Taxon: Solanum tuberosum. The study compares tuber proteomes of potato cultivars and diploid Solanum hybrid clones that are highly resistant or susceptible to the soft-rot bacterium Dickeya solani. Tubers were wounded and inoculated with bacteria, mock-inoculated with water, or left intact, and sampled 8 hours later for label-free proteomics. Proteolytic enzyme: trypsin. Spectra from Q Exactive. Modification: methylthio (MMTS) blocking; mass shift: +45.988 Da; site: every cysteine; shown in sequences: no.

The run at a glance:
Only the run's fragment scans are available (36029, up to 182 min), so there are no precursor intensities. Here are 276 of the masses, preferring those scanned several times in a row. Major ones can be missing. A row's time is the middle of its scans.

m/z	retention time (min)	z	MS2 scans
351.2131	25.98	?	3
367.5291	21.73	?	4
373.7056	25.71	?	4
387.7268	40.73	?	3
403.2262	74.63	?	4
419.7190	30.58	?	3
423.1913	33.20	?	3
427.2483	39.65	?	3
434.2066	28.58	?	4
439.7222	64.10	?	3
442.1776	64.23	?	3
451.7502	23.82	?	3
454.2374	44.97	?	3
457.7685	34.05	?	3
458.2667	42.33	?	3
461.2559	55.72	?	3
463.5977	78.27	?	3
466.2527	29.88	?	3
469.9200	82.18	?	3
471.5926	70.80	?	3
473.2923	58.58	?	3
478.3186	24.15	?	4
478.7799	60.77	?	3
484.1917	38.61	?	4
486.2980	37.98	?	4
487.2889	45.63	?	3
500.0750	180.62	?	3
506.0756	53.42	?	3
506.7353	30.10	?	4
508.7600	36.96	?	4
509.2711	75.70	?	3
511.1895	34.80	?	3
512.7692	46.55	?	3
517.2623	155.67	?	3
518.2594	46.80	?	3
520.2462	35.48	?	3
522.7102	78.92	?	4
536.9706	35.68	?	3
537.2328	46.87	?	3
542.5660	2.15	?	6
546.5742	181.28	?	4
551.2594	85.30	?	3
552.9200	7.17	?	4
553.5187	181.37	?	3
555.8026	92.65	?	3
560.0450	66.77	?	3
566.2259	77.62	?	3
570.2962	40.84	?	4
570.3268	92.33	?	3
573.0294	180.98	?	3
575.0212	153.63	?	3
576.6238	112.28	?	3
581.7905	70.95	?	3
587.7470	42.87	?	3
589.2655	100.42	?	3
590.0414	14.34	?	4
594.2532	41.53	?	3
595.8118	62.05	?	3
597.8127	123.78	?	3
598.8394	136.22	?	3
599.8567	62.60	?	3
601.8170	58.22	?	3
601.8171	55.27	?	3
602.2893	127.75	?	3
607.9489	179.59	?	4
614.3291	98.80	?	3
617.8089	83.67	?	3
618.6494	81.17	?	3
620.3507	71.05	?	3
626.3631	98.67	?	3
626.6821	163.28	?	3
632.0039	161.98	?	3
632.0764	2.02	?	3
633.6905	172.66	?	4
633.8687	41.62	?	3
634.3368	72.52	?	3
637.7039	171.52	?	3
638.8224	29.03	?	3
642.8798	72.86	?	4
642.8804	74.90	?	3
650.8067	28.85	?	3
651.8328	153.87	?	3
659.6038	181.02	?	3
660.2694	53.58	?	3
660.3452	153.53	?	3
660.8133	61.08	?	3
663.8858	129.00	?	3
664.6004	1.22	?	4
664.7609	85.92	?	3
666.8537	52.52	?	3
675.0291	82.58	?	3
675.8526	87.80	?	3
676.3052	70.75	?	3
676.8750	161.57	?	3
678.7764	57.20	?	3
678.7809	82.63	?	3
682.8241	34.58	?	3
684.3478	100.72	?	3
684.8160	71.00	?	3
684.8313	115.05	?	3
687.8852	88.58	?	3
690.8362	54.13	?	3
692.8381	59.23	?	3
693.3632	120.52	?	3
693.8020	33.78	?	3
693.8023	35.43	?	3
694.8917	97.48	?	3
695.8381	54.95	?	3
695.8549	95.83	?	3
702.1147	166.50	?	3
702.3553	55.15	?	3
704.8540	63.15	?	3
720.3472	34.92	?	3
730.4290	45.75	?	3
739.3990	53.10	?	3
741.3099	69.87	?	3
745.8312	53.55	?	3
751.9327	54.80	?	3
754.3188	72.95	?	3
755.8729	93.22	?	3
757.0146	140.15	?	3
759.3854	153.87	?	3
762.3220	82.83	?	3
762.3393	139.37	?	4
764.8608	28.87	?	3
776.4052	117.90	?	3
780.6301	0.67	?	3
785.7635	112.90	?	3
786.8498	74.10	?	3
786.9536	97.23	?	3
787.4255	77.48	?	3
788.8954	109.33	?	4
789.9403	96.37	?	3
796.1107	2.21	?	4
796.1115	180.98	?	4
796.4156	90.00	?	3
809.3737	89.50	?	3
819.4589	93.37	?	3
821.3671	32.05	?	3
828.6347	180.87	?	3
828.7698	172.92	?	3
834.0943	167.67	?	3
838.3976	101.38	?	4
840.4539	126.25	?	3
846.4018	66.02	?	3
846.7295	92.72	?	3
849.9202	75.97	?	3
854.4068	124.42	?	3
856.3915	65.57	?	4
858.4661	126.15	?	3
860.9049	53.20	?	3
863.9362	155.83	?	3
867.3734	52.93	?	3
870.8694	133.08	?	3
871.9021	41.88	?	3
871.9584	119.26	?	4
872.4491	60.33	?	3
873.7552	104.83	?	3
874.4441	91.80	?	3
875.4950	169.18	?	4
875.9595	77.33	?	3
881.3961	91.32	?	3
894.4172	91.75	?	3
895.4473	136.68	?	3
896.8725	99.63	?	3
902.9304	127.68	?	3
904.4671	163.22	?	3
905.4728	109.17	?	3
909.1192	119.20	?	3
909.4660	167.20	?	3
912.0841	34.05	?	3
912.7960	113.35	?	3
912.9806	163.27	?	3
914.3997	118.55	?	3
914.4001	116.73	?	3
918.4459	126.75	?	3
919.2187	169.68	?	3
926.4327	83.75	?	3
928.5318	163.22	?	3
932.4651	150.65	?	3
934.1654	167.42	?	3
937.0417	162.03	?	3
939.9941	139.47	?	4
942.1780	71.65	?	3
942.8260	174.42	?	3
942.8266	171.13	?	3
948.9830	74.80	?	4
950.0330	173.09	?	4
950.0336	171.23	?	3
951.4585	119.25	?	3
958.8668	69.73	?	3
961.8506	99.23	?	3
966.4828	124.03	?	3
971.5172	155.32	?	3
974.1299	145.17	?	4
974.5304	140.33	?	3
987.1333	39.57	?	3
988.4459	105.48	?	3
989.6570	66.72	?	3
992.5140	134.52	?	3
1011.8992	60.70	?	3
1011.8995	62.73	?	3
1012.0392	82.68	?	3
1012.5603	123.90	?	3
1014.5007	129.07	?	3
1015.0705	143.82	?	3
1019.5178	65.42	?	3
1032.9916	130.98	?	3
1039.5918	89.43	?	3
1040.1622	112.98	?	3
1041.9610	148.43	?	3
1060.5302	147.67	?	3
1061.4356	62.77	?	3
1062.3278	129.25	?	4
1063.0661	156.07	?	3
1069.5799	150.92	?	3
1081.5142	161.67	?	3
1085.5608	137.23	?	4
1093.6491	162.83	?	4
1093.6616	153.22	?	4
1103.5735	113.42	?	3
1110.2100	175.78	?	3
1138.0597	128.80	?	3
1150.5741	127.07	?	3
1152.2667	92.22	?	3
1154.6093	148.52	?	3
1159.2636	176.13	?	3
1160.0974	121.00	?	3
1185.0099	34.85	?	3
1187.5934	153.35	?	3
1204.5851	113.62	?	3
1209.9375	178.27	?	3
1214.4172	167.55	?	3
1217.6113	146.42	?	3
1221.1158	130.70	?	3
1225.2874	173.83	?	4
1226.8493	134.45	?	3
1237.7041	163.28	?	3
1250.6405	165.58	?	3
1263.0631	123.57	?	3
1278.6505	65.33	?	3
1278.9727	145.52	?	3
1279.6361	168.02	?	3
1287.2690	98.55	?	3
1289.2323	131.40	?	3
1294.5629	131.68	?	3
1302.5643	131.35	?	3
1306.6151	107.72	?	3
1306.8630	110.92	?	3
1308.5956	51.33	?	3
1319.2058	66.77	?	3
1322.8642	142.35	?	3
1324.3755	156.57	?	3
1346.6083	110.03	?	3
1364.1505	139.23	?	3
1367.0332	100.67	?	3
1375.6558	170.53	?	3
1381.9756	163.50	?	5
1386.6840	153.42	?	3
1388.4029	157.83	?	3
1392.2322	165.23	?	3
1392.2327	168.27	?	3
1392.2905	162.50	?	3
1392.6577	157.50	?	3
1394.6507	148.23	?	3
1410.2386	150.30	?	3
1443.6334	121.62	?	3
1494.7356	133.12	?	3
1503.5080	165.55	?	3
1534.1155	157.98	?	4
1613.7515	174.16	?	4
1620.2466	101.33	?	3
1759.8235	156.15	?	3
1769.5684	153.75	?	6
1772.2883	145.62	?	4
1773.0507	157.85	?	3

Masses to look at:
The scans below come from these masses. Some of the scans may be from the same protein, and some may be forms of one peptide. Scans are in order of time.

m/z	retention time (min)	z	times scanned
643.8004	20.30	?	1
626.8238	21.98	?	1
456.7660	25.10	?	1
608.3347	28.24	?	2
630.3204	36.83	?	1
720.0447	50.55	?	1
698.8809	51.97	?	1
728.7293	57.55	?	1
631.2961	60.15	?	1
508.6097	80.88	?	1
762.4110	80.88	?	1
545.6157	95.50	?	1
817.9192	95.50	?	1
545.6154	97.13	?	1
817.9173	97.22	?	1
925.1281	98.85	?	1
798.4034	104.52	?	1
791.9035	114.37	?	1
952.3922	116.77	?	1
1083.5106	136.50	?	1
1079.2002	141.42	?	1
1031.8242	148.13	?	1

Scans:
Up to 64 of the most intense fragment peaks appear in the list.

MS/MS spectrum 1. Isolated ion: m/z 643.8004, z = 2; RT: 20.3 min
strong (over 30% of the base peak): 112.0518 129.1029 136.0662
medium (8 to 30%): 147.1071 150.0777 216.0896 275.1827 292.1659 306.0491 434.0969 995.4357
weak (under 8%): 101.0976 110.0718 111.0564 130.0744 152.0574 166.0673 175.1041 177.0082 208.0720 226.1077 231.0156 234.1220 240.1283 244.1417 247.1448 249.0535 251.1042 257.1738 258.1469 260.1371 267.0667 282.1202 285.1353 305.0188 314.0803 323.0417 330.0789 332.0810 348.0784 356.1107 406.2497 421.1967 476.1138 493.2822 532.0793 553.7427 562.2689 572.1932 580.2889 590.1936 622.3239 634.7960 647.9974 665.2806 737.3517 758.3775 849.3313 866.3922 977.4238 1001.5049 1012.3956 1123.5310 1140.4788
Marked peaks:
129.10,y1-H2O
292.17,b2
406.25,y3
493.28,y4
562.27,y9²⁺
622.32,y5
634.80,precursor-H2O²⁺
665.28,b5
737.35,y6
866.39,y7
977.42,y8-H2O
995.44,y8
1012.40,b8
1123.53,y9
1140.48,b9
Candidate peptides:
* YKEEDESMKK, firm, 99%
Protein: a variant or close relative of Heat shock cognate 70 kDa protein (KY290_008345, A0ABQ7W8D0)

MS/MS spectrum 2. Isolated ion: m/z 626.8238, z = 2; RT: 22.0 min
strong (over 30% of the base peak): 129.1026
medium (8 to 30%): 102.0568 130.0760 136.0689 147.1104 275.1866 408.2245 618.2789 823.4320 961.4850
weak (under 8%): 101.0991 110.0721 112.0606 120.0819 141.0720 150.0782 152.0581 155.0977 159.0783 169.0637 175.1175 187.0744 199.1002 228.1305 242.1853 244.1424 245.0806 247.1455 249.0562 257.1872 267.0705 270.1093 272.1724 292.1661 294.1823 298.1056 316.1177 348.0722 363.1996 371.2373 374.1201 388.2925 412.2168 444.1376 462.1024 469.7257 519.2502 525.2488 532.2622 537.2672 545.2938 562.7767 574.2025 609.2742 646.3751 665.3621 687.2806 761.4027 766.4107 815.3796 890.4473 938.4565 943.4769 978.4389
Marked peaks:
129.10,y1-H2O
147.11,y1
292.17,b2
363.20,b3
388.29,y3
545.29,y9²⁺
646.38,y5
761.40,y6
890.45,y7
943.48,y8-H2O
961.49,y8
978.44,b8
Candidate peptides:
* YKAEDEELKK, firm, 99%
Protein: a variant or close relative of Heat shock cognate 70 kDa protein (KY290_008345, A0ABQ7W8D0)

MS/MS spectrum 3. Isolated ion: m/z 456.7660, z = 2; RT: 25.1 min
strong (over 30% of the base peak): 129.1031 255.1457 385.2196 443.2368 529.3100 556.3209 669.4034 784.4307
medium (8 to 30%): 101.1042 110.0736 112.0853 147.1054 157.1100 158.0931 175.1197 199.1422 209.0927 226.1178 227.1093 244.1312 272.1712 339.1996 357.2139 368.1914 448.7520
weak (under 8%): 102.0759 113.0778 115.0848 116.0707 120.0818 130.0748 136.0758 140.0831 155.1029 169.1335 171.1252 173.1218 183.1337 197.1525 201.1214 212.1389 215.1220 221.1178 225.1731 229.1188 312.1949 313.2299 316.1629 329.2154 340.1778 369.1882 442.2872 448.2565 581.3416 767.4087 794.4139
Marked peaks:
157.11,y1-H2O
158.09,y1-NH3
175.12,y1
226.12,b2-H2O
229.12,internal DI
244.13,b2
255.15,y2-NH3
272.17,y2
329.22,a3
339.20,b3-H2O
357.21,b3
369.19,y3-NH3
443.24,y4
448.26,precursor-NH3²⁺
556.32,y5
669.40,y6
767.41,y7-NH3
784.43,y7
Candidate peptides:
* KDIIGNPR, firm, 99%
Protein: a variant or close relative of Heat shock cognate 70 kDa protein (KY290_008345, A0ABQ7W8D0)

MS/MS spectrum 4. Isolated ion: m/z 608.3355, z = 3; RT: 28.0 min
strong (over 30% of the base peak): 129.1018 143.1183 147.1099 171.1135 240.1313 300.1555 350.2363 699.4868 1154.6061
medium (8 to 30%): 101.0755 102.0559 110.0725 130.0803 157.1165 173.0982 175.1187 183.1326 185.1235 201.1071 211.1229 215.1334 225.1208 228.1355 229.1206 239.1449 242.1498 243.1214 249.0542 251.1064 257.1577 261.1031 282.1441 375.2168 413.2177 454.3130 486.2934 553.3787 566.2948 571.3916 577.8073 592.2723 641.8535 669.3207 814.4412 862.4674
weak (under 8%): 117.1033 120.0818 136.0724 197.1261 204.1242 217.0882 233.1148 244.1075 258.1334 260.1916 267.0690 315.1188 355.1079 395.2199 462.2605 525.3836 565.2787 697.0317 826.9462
Marked peaks:
102.06,immonium E
129.10,y1-H2O
143.12,a2
171.11,b2
282.14,b3-H2O
300.16,b3
375.22,b7-NH3²⁺
486.29,y4
577.81,y10²⁺
641.85,y11²⁺
669.32,internal PGEEQK
826.95,y14²⁺
862.47,y15²⁺
1154.61,y10
Candidate peptides:
* VAEIQKPGEEQKPLEK, good, 90%
Protein: Succinate dehydrogenase [ubiquinone] flavoprotein subunit, mitochondrial (KY290_016150, A0ABQ7VWM6)

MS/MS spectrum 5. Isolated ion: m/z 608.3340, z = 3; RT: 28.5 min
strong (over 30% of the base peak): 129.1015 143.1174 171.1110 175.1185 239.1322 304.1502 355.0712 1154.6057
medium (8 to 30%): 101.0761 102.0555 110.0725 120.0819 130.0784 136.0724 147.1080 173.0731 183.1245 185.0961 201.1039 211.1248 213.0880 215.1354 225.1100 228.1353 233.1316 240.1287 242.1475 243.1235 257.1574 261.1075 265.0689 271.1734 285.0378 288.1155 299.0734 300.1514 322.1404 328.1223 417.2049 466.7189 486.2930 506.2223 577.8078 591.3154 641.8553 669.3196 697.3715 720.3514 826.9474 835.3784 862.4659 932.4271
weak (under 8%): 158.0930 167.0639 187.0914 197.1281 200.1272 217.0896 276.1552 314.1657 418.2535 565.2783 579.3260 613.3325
The same precursor as scan 4 and at about the same time. Shared peaks include scan 4's b2, y4, y10, y10²⁺, y11²⁺, y14²⁺ and y15²⁺.
Marked peaks:
102.06,immonium E
129.10,y1-H2O
143.12,a2
171.11,b2
276.16,y2
486.29,y4
577.81,y10²⁺
641.86,y11²⁺
669.32,internal PGEEQK
697.37,y12-NH3²⁺
826.95,y14²⁺
862.47,y15²⁺
1154.61,y10
Candidate peptides:
* VAEIQKPGEEQKPLEK, good, 90%
Protein: Succinate dehydrogenase [ubiquinone] flavoprotein subunit, mitochondrial (KY290_016150, A0ABQ7VWM6)

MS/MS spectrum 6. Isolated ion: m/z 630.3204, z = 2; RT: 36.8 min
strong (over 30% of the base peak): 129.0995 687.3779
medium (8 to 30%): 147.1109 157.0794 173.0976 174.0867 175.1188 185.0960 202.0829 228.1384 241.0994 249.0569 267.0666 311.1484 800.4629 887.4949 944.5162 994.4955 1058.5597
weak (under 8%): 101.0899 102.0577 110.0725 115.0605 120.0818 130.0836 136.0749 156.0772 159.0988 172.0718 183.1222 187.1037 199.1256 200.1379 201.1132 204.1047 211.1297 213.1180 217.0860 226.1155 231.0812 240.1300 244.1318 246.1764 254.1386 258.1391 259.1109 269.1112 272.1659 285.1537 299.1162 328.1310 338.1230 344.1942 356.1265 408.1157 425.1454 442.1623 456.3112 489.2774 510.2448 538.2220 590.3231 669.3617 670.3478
Marked peaks:
172.07,internal NG
174.09,a2
175.12,y1
202.08,b2
344.19,y6²⁺
489.28,y4
590.32,y5
669.36,y6-H2O
670.35,y6-NH3
687.38,y6
800.46,y7
887.49,y8
944.52,y9
1058.56,y10
Candidate peptides:
* NSNGSLPTSNIR, firm, 99%
Protein: Succinate dehydrogenase [ubiquinone] flavoprotein subunit, mitochondrial (KY290_016150, A0ABQ7VWM6)

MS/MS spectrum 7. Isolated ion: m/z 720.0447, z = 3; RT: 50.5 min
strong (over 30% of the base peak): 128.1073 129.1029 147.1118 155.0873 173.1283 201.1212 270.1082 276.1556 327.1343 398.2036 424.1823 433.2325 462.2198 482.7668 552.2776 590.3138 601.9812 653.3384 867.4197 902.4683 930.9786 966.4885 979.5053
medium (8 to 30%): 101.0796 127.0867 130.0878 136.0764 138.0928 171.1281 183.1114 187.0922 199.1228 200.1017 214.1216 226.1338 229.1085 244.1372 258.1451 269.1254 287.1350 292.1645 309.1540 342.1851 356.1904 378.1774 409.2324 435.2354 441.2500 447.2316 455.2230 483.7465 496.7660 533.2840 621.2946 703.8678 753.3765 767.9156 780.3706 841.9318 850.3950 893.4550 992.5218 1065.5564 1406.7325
Marked peaks:
129.10,y1-H2O
130.09,y1-NH3
136.08,immonium Y
147.11,y1
173.13,a2
183.11,b2-H2O
201.12,b2
258.15,y2-H2O
270.11,internal PGD
276.16,y2
292.16,internal YK
309.15,internal PGPG
342.19,internal PMI
398.20,internal PGDK
424.18,internal PGPGD
441.25,internal PMIV
462.22,y4
483.75,y8²⁺
533.28,y9²⁺
552.28,internal PGPGDK
590.31,y5
653.34,y18³⁺
703.87,y12²⁺
753.38,y6
767.92,y13²⁺
850.40,y7-NH3
867.42,y7
893.46,y16-H2O²⁺
902.47,y16²⁺
930.98,y17²⁺
966.49,y8
979.51,y18²⁺
1065.56,y9
1406.73,y12
Candidate peptides:
* VTPGPGDKPMIVVNYKGEEK, firm, 99%
Protein: a variant or close relative of Heat shock cognate 70 kDa protein (KY290_008345, A0ABQ7W8D0)

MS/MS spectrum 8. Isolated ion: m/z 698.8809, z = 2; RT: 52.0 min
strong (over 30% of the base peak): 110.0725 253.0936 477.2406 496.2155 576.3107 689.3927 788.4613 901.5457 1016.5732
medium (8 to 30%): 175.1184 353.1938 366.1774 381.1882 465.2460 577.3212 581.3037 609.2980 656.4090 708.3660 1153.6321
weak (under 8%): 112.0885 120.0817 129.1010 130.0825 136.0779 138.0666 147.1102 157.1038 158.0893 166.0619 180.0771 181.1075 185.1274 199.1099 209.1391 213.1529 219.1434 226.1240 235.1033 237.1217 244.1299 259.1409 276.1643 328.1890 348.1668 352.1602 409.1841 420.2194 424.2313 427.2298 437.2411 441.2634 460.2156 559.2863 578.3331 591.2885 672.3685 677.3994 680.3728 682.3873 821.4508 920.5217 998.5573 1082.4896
Marked peaks:
110.07,immonium H
175.12,y1
244.13,b3
253.09,internal HD
259.14,y2-NH3
276.16,y2
328.19,internal DIV
352.16,internal VHD
353.19,a4
366.18,internal HDI
381.19,b4
409.18,internal GVHD
420.22,y4
460.22,y5-NH3
465.25,internal VHDI
477.24,y5
496.22,b5
559.29,y6-NH3
576.31,y6
577.32,y11²⁺
581.30,a6
591.29,b6-H2O
609.30,b6
672.37,y7-NH3
680.37,a7
689.39,y7
708.37,b7
788.46,y8
821.45,b8
901.55,y9
920.52,b9
998.56,y10-H2O
1016.57,y10
1153.63,y11
Candidate peptides:
* SGVHDIVLVGGSTR, firm, 99%
Protein: a variant or close relative of Heat shock cognate 70 kDa protein (KY290_008345, A0ABQ7W8D0)

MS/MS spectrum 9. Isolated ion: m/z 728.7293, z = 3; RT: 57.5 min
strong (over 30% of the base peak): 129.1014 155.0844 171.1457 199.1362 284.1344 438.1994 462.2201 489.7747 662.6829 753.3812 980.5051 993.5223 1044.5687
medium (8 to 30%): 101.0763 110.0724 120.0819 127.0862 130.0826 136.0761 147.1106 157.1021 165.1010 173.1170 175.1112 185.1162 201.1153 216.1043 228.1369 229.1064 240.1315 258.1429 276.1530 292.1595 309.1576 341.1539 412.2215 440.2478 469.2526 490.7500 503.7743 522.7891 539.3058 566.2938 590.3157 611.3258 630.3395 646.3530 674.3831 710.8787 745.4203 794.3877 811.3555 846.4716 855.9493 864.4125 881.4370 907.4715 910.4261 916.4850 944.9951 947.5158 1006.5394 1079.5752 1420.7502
Marked peaks:
129.10,y1-H2O
136.08,immonium Y
147.11,y1
258.14,y2-H2O
276.15,y2
309.16,internal PGPG
412.22,internal PGEK
438.20,internal PGPGE
462.22,y4
566.29,internal PGPGEK
590.32,y5
662.68,y18³⁺
710.88,y12²⁺
753.38,y6
864.41,y7-NH3
881.44,y7
907.47,y16-H2O²⁺
916.49,y16²⁺
945.00,y17²⁺
980.51,y8
993.52,y18²⁺
1079.58,y9
1420.75,y12
Candidate peptides:
* VVPGPGEKPMIVVQYKGEEK, firm, 99%
Protein: a variant or close relative of Heat shock cognate 70 kDa protein (KY290_008345, A0ABQ7W8D0)

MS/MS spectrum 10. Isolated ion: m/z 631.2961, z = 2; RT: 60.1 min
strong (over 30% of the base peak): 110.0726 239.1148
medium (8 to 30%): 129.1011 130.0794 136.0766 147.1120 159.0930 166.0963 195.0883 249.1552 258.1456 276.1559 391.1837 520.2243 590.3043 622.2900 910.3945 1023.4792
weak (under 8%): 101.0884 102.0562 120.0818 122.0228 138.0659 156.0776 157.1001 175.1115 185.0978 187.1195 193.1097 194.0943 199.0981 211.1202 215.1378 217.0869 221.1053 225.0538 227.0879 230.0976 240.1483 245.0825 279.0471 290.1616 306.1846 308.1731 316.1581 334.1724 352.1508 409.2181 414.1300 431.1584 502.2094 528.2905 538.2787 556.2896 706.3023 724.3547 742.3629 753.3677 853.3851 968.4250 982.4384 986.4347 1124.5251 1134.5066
Marked peaks:
102.06,immonium E
110.07,immonium H
120.08,immonium F
129.10,y1-H2O
147.11,y1
159.09,immonium W
211.12,a2
215.14,internal TI
221.11,b2-H2O
239.11,b2
258.15,y2-H2O
276.16,y2
391.18,y3
409.22,b4
431.16,internal WED
502.21,y4-H2O
520.22,y4
528.29,a5
538.28,b5-H2O
556.29,b5
622.29,precursor-H2O²⁺
706.30,y5
724.35,b6-H2O
742.36,b6
853.39,y6
910.39,y7
968.43,b8-H2O
986.43,b8
1023.48,y8
1124.53,y9
Candidate peptides:
* HTIGFWEDEK, firm, 99%
Protein: Succinate dehydrogenase [ubiquinone] flavoprotein subunit, mitochondrial (KY290_016150, A0ABQ7VWM6)

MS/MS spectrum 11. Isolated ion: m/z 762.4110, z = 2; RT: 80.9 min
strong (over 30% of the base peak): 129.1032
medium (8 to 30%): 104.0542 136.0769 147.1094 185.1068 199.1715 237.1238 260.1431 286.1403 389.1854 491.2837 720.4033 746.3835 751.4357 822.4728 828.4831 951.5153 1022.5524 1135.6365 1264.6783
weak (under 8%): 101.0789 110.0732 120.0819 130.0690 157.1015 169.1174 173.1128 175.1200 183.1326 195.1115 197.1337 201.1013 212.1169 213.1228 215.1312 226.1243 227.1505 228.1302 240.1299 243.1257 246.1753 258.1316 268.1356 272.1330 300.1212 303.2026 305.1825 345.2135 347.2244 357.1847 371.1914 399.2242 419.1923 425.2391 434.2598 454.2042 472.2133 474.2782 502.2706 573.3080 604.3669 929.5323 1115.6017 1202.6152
Marked peaks:
104.05,immonium M
120.08,immonium F
129.10,y1-H2O
260.14,b2
389.19,b3
419.19,internal AEAF
434.26,y4
474.28,a4
491.28,y5
502.27,b4
573.31,b5
604.37,y6
751.44,y7
822.47,y8
951.52,y9
1022.55,y10
1135.64,y11
1264.68,y12
Candidate peptides:
* MKEIAEAFLGSTVK, firm, 99%
Protein: a variant or close relative of Heat shock cognate 70 kDa protein (KY290_008345, A0ABQ7W8D0)

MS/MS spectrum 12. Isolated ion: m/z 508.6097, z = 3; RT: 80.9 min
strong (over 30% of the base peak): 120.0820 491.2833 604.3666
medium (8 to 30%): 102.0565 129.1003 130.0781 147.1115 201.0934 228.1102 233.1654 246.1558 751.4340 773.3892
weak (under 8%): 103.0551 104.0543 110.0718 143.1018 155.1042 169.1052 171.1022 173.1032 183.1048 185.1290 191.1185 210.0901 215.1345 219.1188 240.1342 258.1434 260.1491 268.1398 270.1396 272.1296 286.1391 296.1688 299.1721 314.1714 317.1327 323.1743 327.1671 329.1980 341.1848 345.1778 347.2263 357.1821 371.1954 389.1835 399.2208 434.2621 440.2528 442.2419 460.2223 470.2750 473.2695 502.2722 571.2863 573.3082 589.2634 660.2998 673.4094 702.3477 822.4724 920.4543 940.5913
Same neutral mass as scan 11, at another charge and at about the same time. Shared peaks include scan 11's b3, b4, b5, y4, y5, y6, y7 and y8.
Marked peaks:
102.06,immonium E
104.05,immonium M
120.08,immonium F
147.11,y1
185.13,internal IA
240.13,internal KE-H2O
258.14,internal KE
314.17,internal EIA
345.18,internal GSTV
347.23,y3
389.18,b3
434.26,y4
473.27,y5-H2O
491.28,y5
502.27,b4
573.31,b5
604.37,y6
702.35,b6
751.43,y7
773.39,b7
822.47,y8
920.45,b8
Candidate peptides:
* MKEIAEAFLGSTVK, firm, 99%
Protein: a variant or close relative of Heat shock cognate 70 kDa protein (KY290_008345, A0ABQ7W8D0)

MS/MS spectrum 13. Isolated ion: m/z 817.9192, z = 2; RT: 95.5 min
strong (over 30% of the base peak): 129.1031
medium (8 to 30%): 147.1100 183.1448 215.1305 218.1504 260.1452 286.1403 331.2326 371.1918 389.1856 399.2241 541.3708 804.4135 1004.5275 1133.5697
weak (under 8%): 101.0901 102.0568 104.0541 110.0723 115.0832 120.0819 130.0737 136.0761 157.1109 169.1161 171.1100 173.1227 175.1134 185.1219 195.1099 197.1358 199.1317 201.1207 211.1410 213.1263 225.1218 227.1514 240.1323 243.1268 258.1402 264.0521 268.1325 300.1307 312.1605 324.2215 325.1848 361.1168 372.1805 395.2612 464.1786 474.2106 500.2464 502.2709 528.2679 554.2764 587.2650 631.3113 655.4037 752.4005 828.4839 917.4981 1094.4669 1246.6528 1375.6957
Marked peaks:
104.05,immonium M
129.10,y1-H2O
201.12,y2-NH3
218.15,y2
260.15,b2
325.18,internal NPI
331.23,y3
389.19,b3
502.27,b4
541.37,y5
587.27,b10-H2O²⁺
631.31,b5
752.40,y13²⁺
804.41,y7
917.50,y8
1004.53,y9
1094.47,b9
1133.57,y10
1246.65,y11
1375.70,y12
Candidate peptides:
* MKELESLCNPIIAK, tentative, 50%
* MKELESICNPIIAK, tentative, 50%
Protein: a variant or close relative of Heat shock cognate 70 kDa protein (KY290_008345, A0ABQ7W8D0)

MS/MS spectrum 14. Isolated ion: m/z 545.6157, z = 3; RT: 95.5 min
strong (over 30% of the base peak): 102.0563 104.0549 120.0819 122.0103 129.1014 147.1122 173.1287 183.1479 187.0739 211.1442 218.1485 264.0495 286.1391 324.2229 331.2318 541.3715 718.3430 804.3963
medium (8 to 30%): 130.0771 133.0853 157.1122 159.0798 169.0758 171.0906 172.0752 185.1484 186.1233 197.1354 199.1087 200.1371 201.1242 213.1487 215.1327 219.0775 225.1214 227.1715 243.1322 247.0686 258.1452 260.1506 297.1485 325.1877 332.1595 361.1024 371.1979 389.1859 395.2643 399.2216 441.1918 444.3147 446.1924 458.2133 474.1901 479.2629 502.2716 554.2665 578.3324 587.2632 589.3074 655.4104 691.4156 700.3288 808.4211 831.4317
Marked peaks:
104.05,immonium M
129.10,y1-H2O
147.11,y1
200.14,y2-H2O
201.12,y2-NH3
218.15,y2
325.19,internal NPI
331.23,y3
389.19,b3
395.26,internal PIIA
444.31,y4
502.27,b4
541.37,y5
587.26,b10-H2O²⁺
655.41,y6
700.33,b6-H2O
718.34,b6
804.40,y7
831.43,b7
Candidate peptides:
* MKELESLCNPIIAK, tentative, 50%
* MKELESICNPIIAK, tentative, 50%
Protein: a variant or close relative of Heat shock cognate 70 kDa protein (KY290_008345, A0ABQ7W8D0)
Likely also present: DAVLLVFANK/2 at m/z 545.32, with b3 286.14, b4 399.22, y4 479.26, y6 691.42

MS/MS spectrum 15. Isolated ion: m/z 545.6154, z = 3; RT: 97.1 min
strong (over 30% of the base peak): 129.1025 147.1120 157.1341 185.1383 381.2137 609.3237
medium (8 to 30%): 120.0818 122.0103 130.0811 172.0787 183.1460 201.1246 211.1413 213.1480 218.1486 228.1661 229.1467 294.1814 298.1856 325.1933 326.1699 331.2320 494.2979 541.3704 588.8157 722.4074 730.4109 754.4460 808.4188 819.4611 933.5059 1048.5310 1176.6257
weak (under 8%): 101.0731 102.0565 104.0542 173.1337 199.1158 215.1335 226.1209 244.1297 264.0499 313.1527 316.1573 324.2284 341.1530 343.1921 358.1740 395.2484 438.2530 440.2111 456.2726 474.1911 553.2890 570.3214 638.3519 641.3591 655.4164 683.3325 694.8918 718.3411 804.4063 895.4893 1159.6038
Marked peaks:
104.05,immonium M
129.10,y1-H2O
147.11,y1
201.12,y2-NH3
218.15,y2
316.16,b5²⁺
331.23,y3
541.37,y5
655.42,y6
718.34,b6
804.41,y7
Candidate peptides:
* MKELESLCNPIIAK, tentative, 45%
* MKELESICNPIIAK, tentative, 45%
Protein: a variant or close relative of Heat shock cognate 70 kDa protein (KY290_008345, A0ABQ7W8D0)

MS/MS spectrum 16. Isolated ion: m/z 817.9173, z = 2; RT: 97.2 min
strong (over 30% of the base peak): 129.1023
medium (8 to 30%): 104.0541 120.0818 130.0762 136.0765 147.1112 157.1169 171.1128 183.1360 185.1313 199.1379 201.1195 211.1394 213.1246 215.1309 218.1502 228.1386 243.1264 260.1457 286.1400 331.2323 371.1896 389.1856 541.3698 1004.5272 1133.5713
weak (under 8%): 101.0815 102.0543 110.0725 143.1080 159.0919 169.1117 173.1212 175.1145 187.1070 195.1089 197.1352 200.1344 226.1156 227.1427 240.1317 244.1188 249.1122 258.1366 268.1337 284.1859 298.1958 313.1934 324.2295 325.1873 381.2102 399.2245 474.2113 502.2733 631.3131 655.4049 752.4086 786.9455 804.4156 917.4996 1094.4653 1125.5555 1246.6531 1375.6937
Marked peaks:
102.05,immonium E
104.05,immonium M
129.10,y1-H2O
147.11,y1
201.12,y2-NH3
218.15,y2
260.15,b2
324.23,internal PII
325.19,internal NPI
331.23,y3
389.19,b3
502.27,b4
541.37,y5
631.31,b5
655.40,y6
752.41,y13²⁺
804.42,y7
917.50,y8
1004.53,y9
1094.47,b9
1133.57,y10
1246.65,y11
1375.69,y12
Candidate peptides:
* MKELESLCNPIIAK, tentative, 50%
* MKELESICNPIIAK, tentative, 50%
Protein: a variant or close relative of Heat shock cognate 70 kDa protein (KY290_008345, A0ABQ7W8D0)

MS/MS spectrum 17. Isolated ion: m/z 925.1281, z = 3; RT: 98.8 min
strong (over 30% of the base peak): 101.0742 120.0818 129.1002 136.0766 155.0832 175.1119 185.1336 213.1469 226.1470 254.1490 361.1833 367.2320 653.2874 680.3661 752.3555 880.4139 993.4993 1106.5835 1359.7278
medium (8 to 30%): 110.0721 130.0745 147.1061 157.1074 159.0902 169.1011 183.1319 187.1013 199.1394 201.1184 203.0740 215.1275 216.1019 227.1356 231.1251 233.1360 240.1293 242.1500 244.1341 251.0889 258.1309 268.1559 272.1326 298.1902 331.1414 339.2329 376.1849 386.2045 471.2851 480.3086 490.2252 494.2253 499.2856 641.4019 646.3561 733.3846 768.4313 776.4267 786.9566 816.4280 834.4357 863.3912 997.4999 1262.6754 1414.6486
Marked peaks:
120.08,immonium F
136.08,immonium Y
155.08,internal PG
157.11,y1-H2O
242.15,internal QI
254.15,internal PGV
361.18,y3
367.23,internal PGVL
386.20,b3
490.23,y4
499.29,b4
646.36,b5
653.29,y5
680.37,y12²⁺
733.38,b6
752.36,y6
816.43,b7-H2O
834.44,b7
863.39,y7-NH3
880.41,y7
993.50,y8
997.50,b8
1106.58,y9
1262.68,y11
1359.73,y12
1414.65,b12
Candidate peptides:
* KEQIFSTYSDSQPGVLIQVYEGER, firm, 99%
Protein: a variant or close relative of Heat shock cognate 70 kDa protein (KY290_008345, A0ABQ7W8D0)

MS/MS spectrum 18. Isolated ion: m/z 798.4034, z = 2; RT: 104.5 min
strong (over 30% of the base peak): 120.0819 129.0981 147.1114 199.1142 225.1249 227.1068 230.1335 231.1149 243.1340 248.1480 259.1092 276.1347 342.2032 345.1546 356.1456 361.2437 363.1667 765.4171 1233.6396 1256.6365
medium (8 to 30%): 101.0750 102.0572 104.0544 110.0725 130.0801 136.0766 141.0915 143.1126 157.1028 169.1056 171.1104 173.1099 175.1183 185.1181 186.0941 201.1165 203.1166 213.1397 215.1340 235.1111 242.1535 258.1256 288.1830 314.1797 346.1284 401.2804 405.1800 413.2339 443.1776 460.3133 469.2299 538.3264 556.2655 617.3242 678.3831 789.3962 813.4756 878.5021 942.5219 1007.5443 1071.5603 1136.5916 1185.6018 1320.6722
Marked peaks:
104.05,immonium M
120.08,immonium F
147.11,y1
258.13,b2-H2O
259.11,b2-NH3
276.13,b2
345.15,b3-H2O
356.15,internal PEE
361.24,y3
363.17,b3
405.18,internal SSMV
443.18,internal SPEE
460.31,y4
469.23,internal PEEI
556.27,internal PEEIS
617.32,y11²⁺
678.38,y6
765.42,y7
789.40,precursor-H2O²⁺
878.50,y8
1007.54,y9
1136.59,y10
1233.64,y11
1320.67,y12
Candidate peptides:
* QFSPEEISSMVLTK, firm, 99%
Protein: a variant or close relative of Heat shock cognate 70 kDa protein (KY290_008345, A0ABQ7W8D0)

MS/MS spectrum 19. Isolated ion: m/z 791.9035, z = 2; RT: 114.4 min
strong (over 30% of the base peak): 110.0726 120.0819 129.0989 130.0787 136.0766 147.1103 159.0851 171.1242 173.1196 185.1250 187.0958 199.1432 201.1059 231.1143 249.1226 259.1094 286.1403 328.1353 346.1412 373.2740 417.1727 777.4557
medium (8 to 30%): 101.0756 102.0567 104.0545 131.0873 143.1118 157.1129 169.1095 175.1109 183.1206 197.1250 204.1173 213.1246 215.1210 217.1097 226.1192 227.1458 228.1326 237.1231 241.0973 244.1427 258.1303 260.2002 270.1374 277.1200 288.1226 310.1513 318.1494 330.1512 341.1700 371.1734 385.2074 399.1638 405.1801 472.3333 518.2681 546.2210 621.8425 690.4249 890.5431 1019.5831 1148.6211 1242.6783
Marked peaks:
102.06,a1
104.05,immonium M
120.08,immonium F
147.11,y1
249.12,a2
259.11,b2-H2O
260.20,y2
277.12,b2
318.15,internal SMV
346.14,b3-H2O
373.27,y3
405.18,internal SSMV
417.17,b4-H2O
546.22,b5-H2O
690.42,y6
777.46,y7
890.54,y8
1019.58,y9
1148.62,y10
Candidate peptides:
* EFSAEEISSMVLIK, firm, 99%
Protein: a variant or close relative of Heat shock cognate 70 kDa protein (KY290_008345, A0ABQ7W8D0)

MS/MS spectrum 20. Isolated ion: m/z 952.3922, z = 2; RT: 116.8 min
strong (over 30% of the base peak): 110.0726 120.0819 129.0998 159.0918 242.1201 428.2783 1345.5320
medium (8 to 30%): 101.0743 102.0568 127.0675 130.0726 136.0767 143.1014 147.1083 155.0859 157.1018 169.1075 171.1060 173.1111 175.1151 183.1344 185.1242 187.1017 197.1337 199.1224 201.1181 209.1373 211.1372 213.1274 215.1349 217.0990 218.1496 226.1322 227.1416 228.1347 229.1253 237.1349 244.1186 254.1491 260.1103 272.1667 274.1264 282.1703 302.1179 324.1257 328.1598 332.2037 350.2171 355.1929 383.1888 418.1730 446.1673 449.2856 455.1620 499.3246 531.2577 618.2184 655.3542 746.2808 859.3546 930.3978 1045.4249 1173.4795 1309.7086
Marked peaks:
136.08,immonium Y
159.09,immonium W
418.17,a4
446.17,b4
455.16,y3
618.22,y4
746.28,y5
859.35,b8
930.40,y7
1045.42,b10
1173.48,y9
1345.53,y11
Candidate peptides:
* GSDWLGDQDAIQYMCR, firm, 99%
Protein: Succinate dehydrogenase [ubiquinone] flavoprotein subunit, mitochondrial (KY290_016150, A0ABQ7VWM6)

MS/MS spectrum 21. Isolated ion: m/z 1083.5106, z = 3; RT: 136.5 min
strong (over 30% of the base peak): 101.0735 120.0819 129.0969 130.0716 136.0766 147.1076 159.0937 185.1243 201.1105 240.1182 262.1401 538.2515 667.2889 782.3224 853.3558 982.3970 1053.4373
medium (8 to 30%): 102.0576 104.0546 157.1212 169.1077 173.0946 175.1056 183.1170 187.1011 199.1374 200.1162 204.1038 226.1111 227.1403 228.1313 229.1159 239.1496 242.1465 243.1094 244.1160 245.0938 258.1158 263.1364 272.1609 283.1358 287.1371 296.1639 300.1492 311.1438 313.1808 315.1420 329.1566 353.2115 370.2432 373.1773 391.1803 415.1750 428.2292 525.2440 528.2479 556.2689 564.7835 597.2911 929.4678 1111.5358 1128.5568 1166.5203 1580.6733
Marked peaks:
120.08,immonium F
159.09,immonium W
239.15,b2-H2O
243.11,internal NQ
262.14,y2
370.24,b3
373.18,y3-H2O
391.18,y3
428.23,internal IQW
538.25,y4
556.27,b10-NH3²⁺
564.78,b10²⁺
597.29,b5-NH3
667.29,y5
782.32,y6
853.36,y7
929.47,b8
982.40,y8
1053.44,y9
1111.54,b10-NH3
1128.56,b10
1166.52,y10
1580.67,y14
Candidate peptides:
* QKIEDSVEQAIQWLDGNQLAEADEFEDK, good, 90%
Protein: a variant or close relative of Heat shock cognate 70 kDa protein (KY290_008345, A0ABQ7W8D0)

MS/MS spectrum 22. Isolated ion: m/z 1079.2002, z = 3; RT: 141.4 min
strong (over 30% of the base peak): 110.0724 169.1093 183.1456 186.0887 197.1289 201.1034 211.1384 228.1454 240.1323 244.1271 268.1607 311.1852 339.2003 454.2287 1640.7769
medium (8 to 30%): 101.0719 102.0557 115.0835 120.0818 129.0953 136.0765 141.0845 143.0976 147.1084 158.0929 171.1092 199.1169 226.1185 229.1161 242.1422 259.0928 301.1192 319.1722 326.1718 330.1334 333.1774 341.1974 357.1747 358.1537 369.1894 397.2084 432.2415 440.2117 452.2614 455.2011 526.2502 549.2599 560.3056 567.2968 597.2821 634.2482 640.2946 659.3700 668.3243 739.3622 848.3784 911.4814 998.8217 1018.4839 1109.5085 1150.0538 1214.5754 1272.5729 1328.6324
Marked peaks:
101.07,a2
102.06,immonium E
110.07,immonium H
120.08,immonium F
136.08,immonium Y
158.09,y1-NH3
186.09,internal GAG
319.17,y3
339.20,b4
357.17,internal LQD
454.23,internal PLQD
549.26,y5
998.82,y27³⁺
1109.51,y11
1150.05,y21²⁺
1214.58,y22²⁺
1272.57,y12
1328.63,y24²⁺
1640.78,y16
Candidate peptides:
* AGLPLQDLEFVQFHPTGIYGAGCLITEGSR, good, 90%
Protein: Succinate dehydrogenase [ubiquinone] flavoprotein subunit, mitochondrial (KY290_016150, A0ABQ7VWM6)

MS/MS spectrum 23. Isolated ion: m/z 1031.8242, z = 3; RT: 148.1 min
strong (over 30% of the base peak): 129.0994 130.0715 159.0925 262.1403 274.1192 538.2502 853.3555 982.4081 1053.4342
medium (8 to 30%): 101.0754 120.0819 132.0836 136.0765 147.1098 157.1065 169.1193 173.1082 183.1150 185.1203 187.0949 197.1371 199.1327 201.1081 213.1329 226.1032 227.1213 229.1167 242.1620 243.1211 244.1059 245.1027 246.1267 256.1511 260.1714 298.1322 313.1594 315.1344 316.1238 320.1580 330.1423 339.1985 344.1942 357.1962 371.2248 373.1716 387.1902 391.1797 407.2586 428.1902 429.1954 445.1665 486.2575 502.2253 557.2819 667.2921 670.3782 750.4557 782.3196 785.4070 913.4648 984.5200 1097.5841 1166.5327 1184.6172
Marked peaks:
120.08,immonium F
159.09,immonium W
229.12,internal ID
262.14,y2
274.12,internal SW
330.14,internal SNQ
371.22,b3
373.17,y3-H2O
391.18,y3
429.20,internal IEDA
445.17,internal DSNQ
486.26,b4
538.25,y4
667.29,y5
670.38,b6
782.32,y6
785.41,b7
853.36,y7
913.46,b8
982.41,y8
1053.43,y9
1097.58,b10
1166.53,y10
1184.62,b11
Candidate peptides:
* KIEDAIDQAISWLDSNQLAEADEFEDK, firm, 99%
Protein: a variant or close relative of Heat shock cognate 70 kDa protein (KY290_008345, A0ABQ7W8D0)

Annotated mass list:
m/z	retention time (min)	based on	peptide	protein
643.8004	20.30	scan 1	YKEEDESMKK	a variant or close relative of Heat shock cognate 70 kDa protein (A0ABQ7W8D0)
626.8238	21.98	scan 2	YKAEDEELKK	a variant or close relative of Heat shock cognate 70 kDa protein (A0ABQ7W8D0)
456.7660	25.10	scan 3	KDIIGNPR	a variant or close relative of Heat shock cognate 70 kDa protein (A0ABQ7W8D0)
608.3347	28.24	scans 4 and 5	VAEIQKPGEEQKPLEK	Succinate dehydrogenase [ubiquinone] flavoprotein subunit, mitochondrial (A0ABQ7VWM6)
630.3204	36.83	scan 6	NSNGSLPTSNIR	Succinate dehydrogenase [ubiquinone] flavoprotein subunit, mitochondrial (A0ABQ7VWM6)
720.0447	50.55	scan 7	VTPGPGDKPMIVVNYKGEEK	a variant or close relative of Heat shock cognate 70 kDa protein (A0ABQ7W8D0)
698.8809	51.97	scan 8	SGVHDIVLVGGSTR	a variant or close relative of Heat shock cognate 70 kDa protein (A0ABQ7W8D0)
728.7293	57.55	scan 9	VVPGPGEKPMIVVQYKGEEK	a variant or close relative of Heat shock cognate 70 kDa protein (A0ABQ7W8D0)
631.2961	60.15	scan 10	HTIGFWEDEK	Succinate dehydrogenase [ubiquinone] flavoprotein subunit, mitochondrial (A0ABQ7VWM6)
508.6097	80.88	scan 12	MKEIAEAFLGSTVK	a variant or close relative of Heat shock cognate 70 kDa protein (A0ABQ7W8D0)
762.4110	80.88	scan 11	MKEIAEAFLGSTVK	a variant or close relative of Heat shock cognate 70 kDa protein (A0ABQ7W8D0)
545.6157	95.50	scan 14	MKELESLCNPIIAK (I or L uncertain)	a variant or close relative of Heat shock cognate 70 kDa protein (A0ABQ7W8D0)
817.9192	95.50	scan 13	MKELESLCNPIIAK (I or L uncertain)	a variant or close relative of Heat shock cognate 70 kDa protein (A0ABQ7W8D0)
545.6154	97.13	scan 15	MKELESLCNPIIAK (I or L uncertain)	a variant or close relative of Heat shock cognate 70 kDa protein (A0ABQ7W8D0)
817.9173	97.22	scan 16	MKELESLCNPIIAK (I or L uncertain)	a variant or close relative of Heat shock cognate 70 kDa protein (A0ABQ7W8D0)
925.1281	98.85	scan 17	KEQIFSTYSDSQPGVLIQVYEGER	a variant or close relative of Heat shock cognate 70 kDa protein (A0ABQ7W8D0)
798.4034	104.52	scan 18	QFSPEEISSMVLTK	a variant or close relative of Heat shock cognate 70 kDa protein (A0ABQ7W8D0)
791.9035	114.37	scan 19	EFSAEEISSMVLIK	a variant or close relative of Heat shock cognate 70 kDa protein (A0ABQ7W8D0)
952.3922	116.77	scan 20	GSDWLGDQDAIQYMCR	Succinate dehydrogenase [ubiquinone] flavoprotein subunit, mitochondrial (A0ABQ7VWM6)
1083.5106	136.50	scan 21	QKIEDSVEQAIQWLDGNQLAEADEFEDK	a variant or close relative of Heat shock cognate 70 kDa protein (A0ABQ7W8D0)
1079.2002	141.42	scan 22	AGLPLQDLEFVQFHPTGIYGAGCLITEGSR	Succinate dehydrogenase [ubiquinone] flavoprotein subunit, mitochondrial (A0ABQ7VWM6)
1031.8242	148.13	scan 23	KIEDAIDQAISWLDSNQLAEADEFEDK	a variant or close relative of Heat shock cognate 70 kDa protein (A0ABQ7W8D0)

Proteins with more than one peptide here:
- Scans 1, 2, 3, 7, 8, 9, 11, 12, 13, 14, 15, 16, 17, 18, 19, 21 and 23: 13 peptides of Heat shock cognate 70 kDa protein (KY290_008345, A0ABQ7W8D0) or of its close relatives.
- Scans 4, 5, 6, 10, 20 and 22: 5 peptides of Succinate dehydrogenase [ubiquinone] flavoprotein subunit, mitochondrial (KY290_016150, A0ABQ7VWM6). These scans cover residues 113-128, 268-297, 457-472, 487-498 and 594-603 of its 630 residues.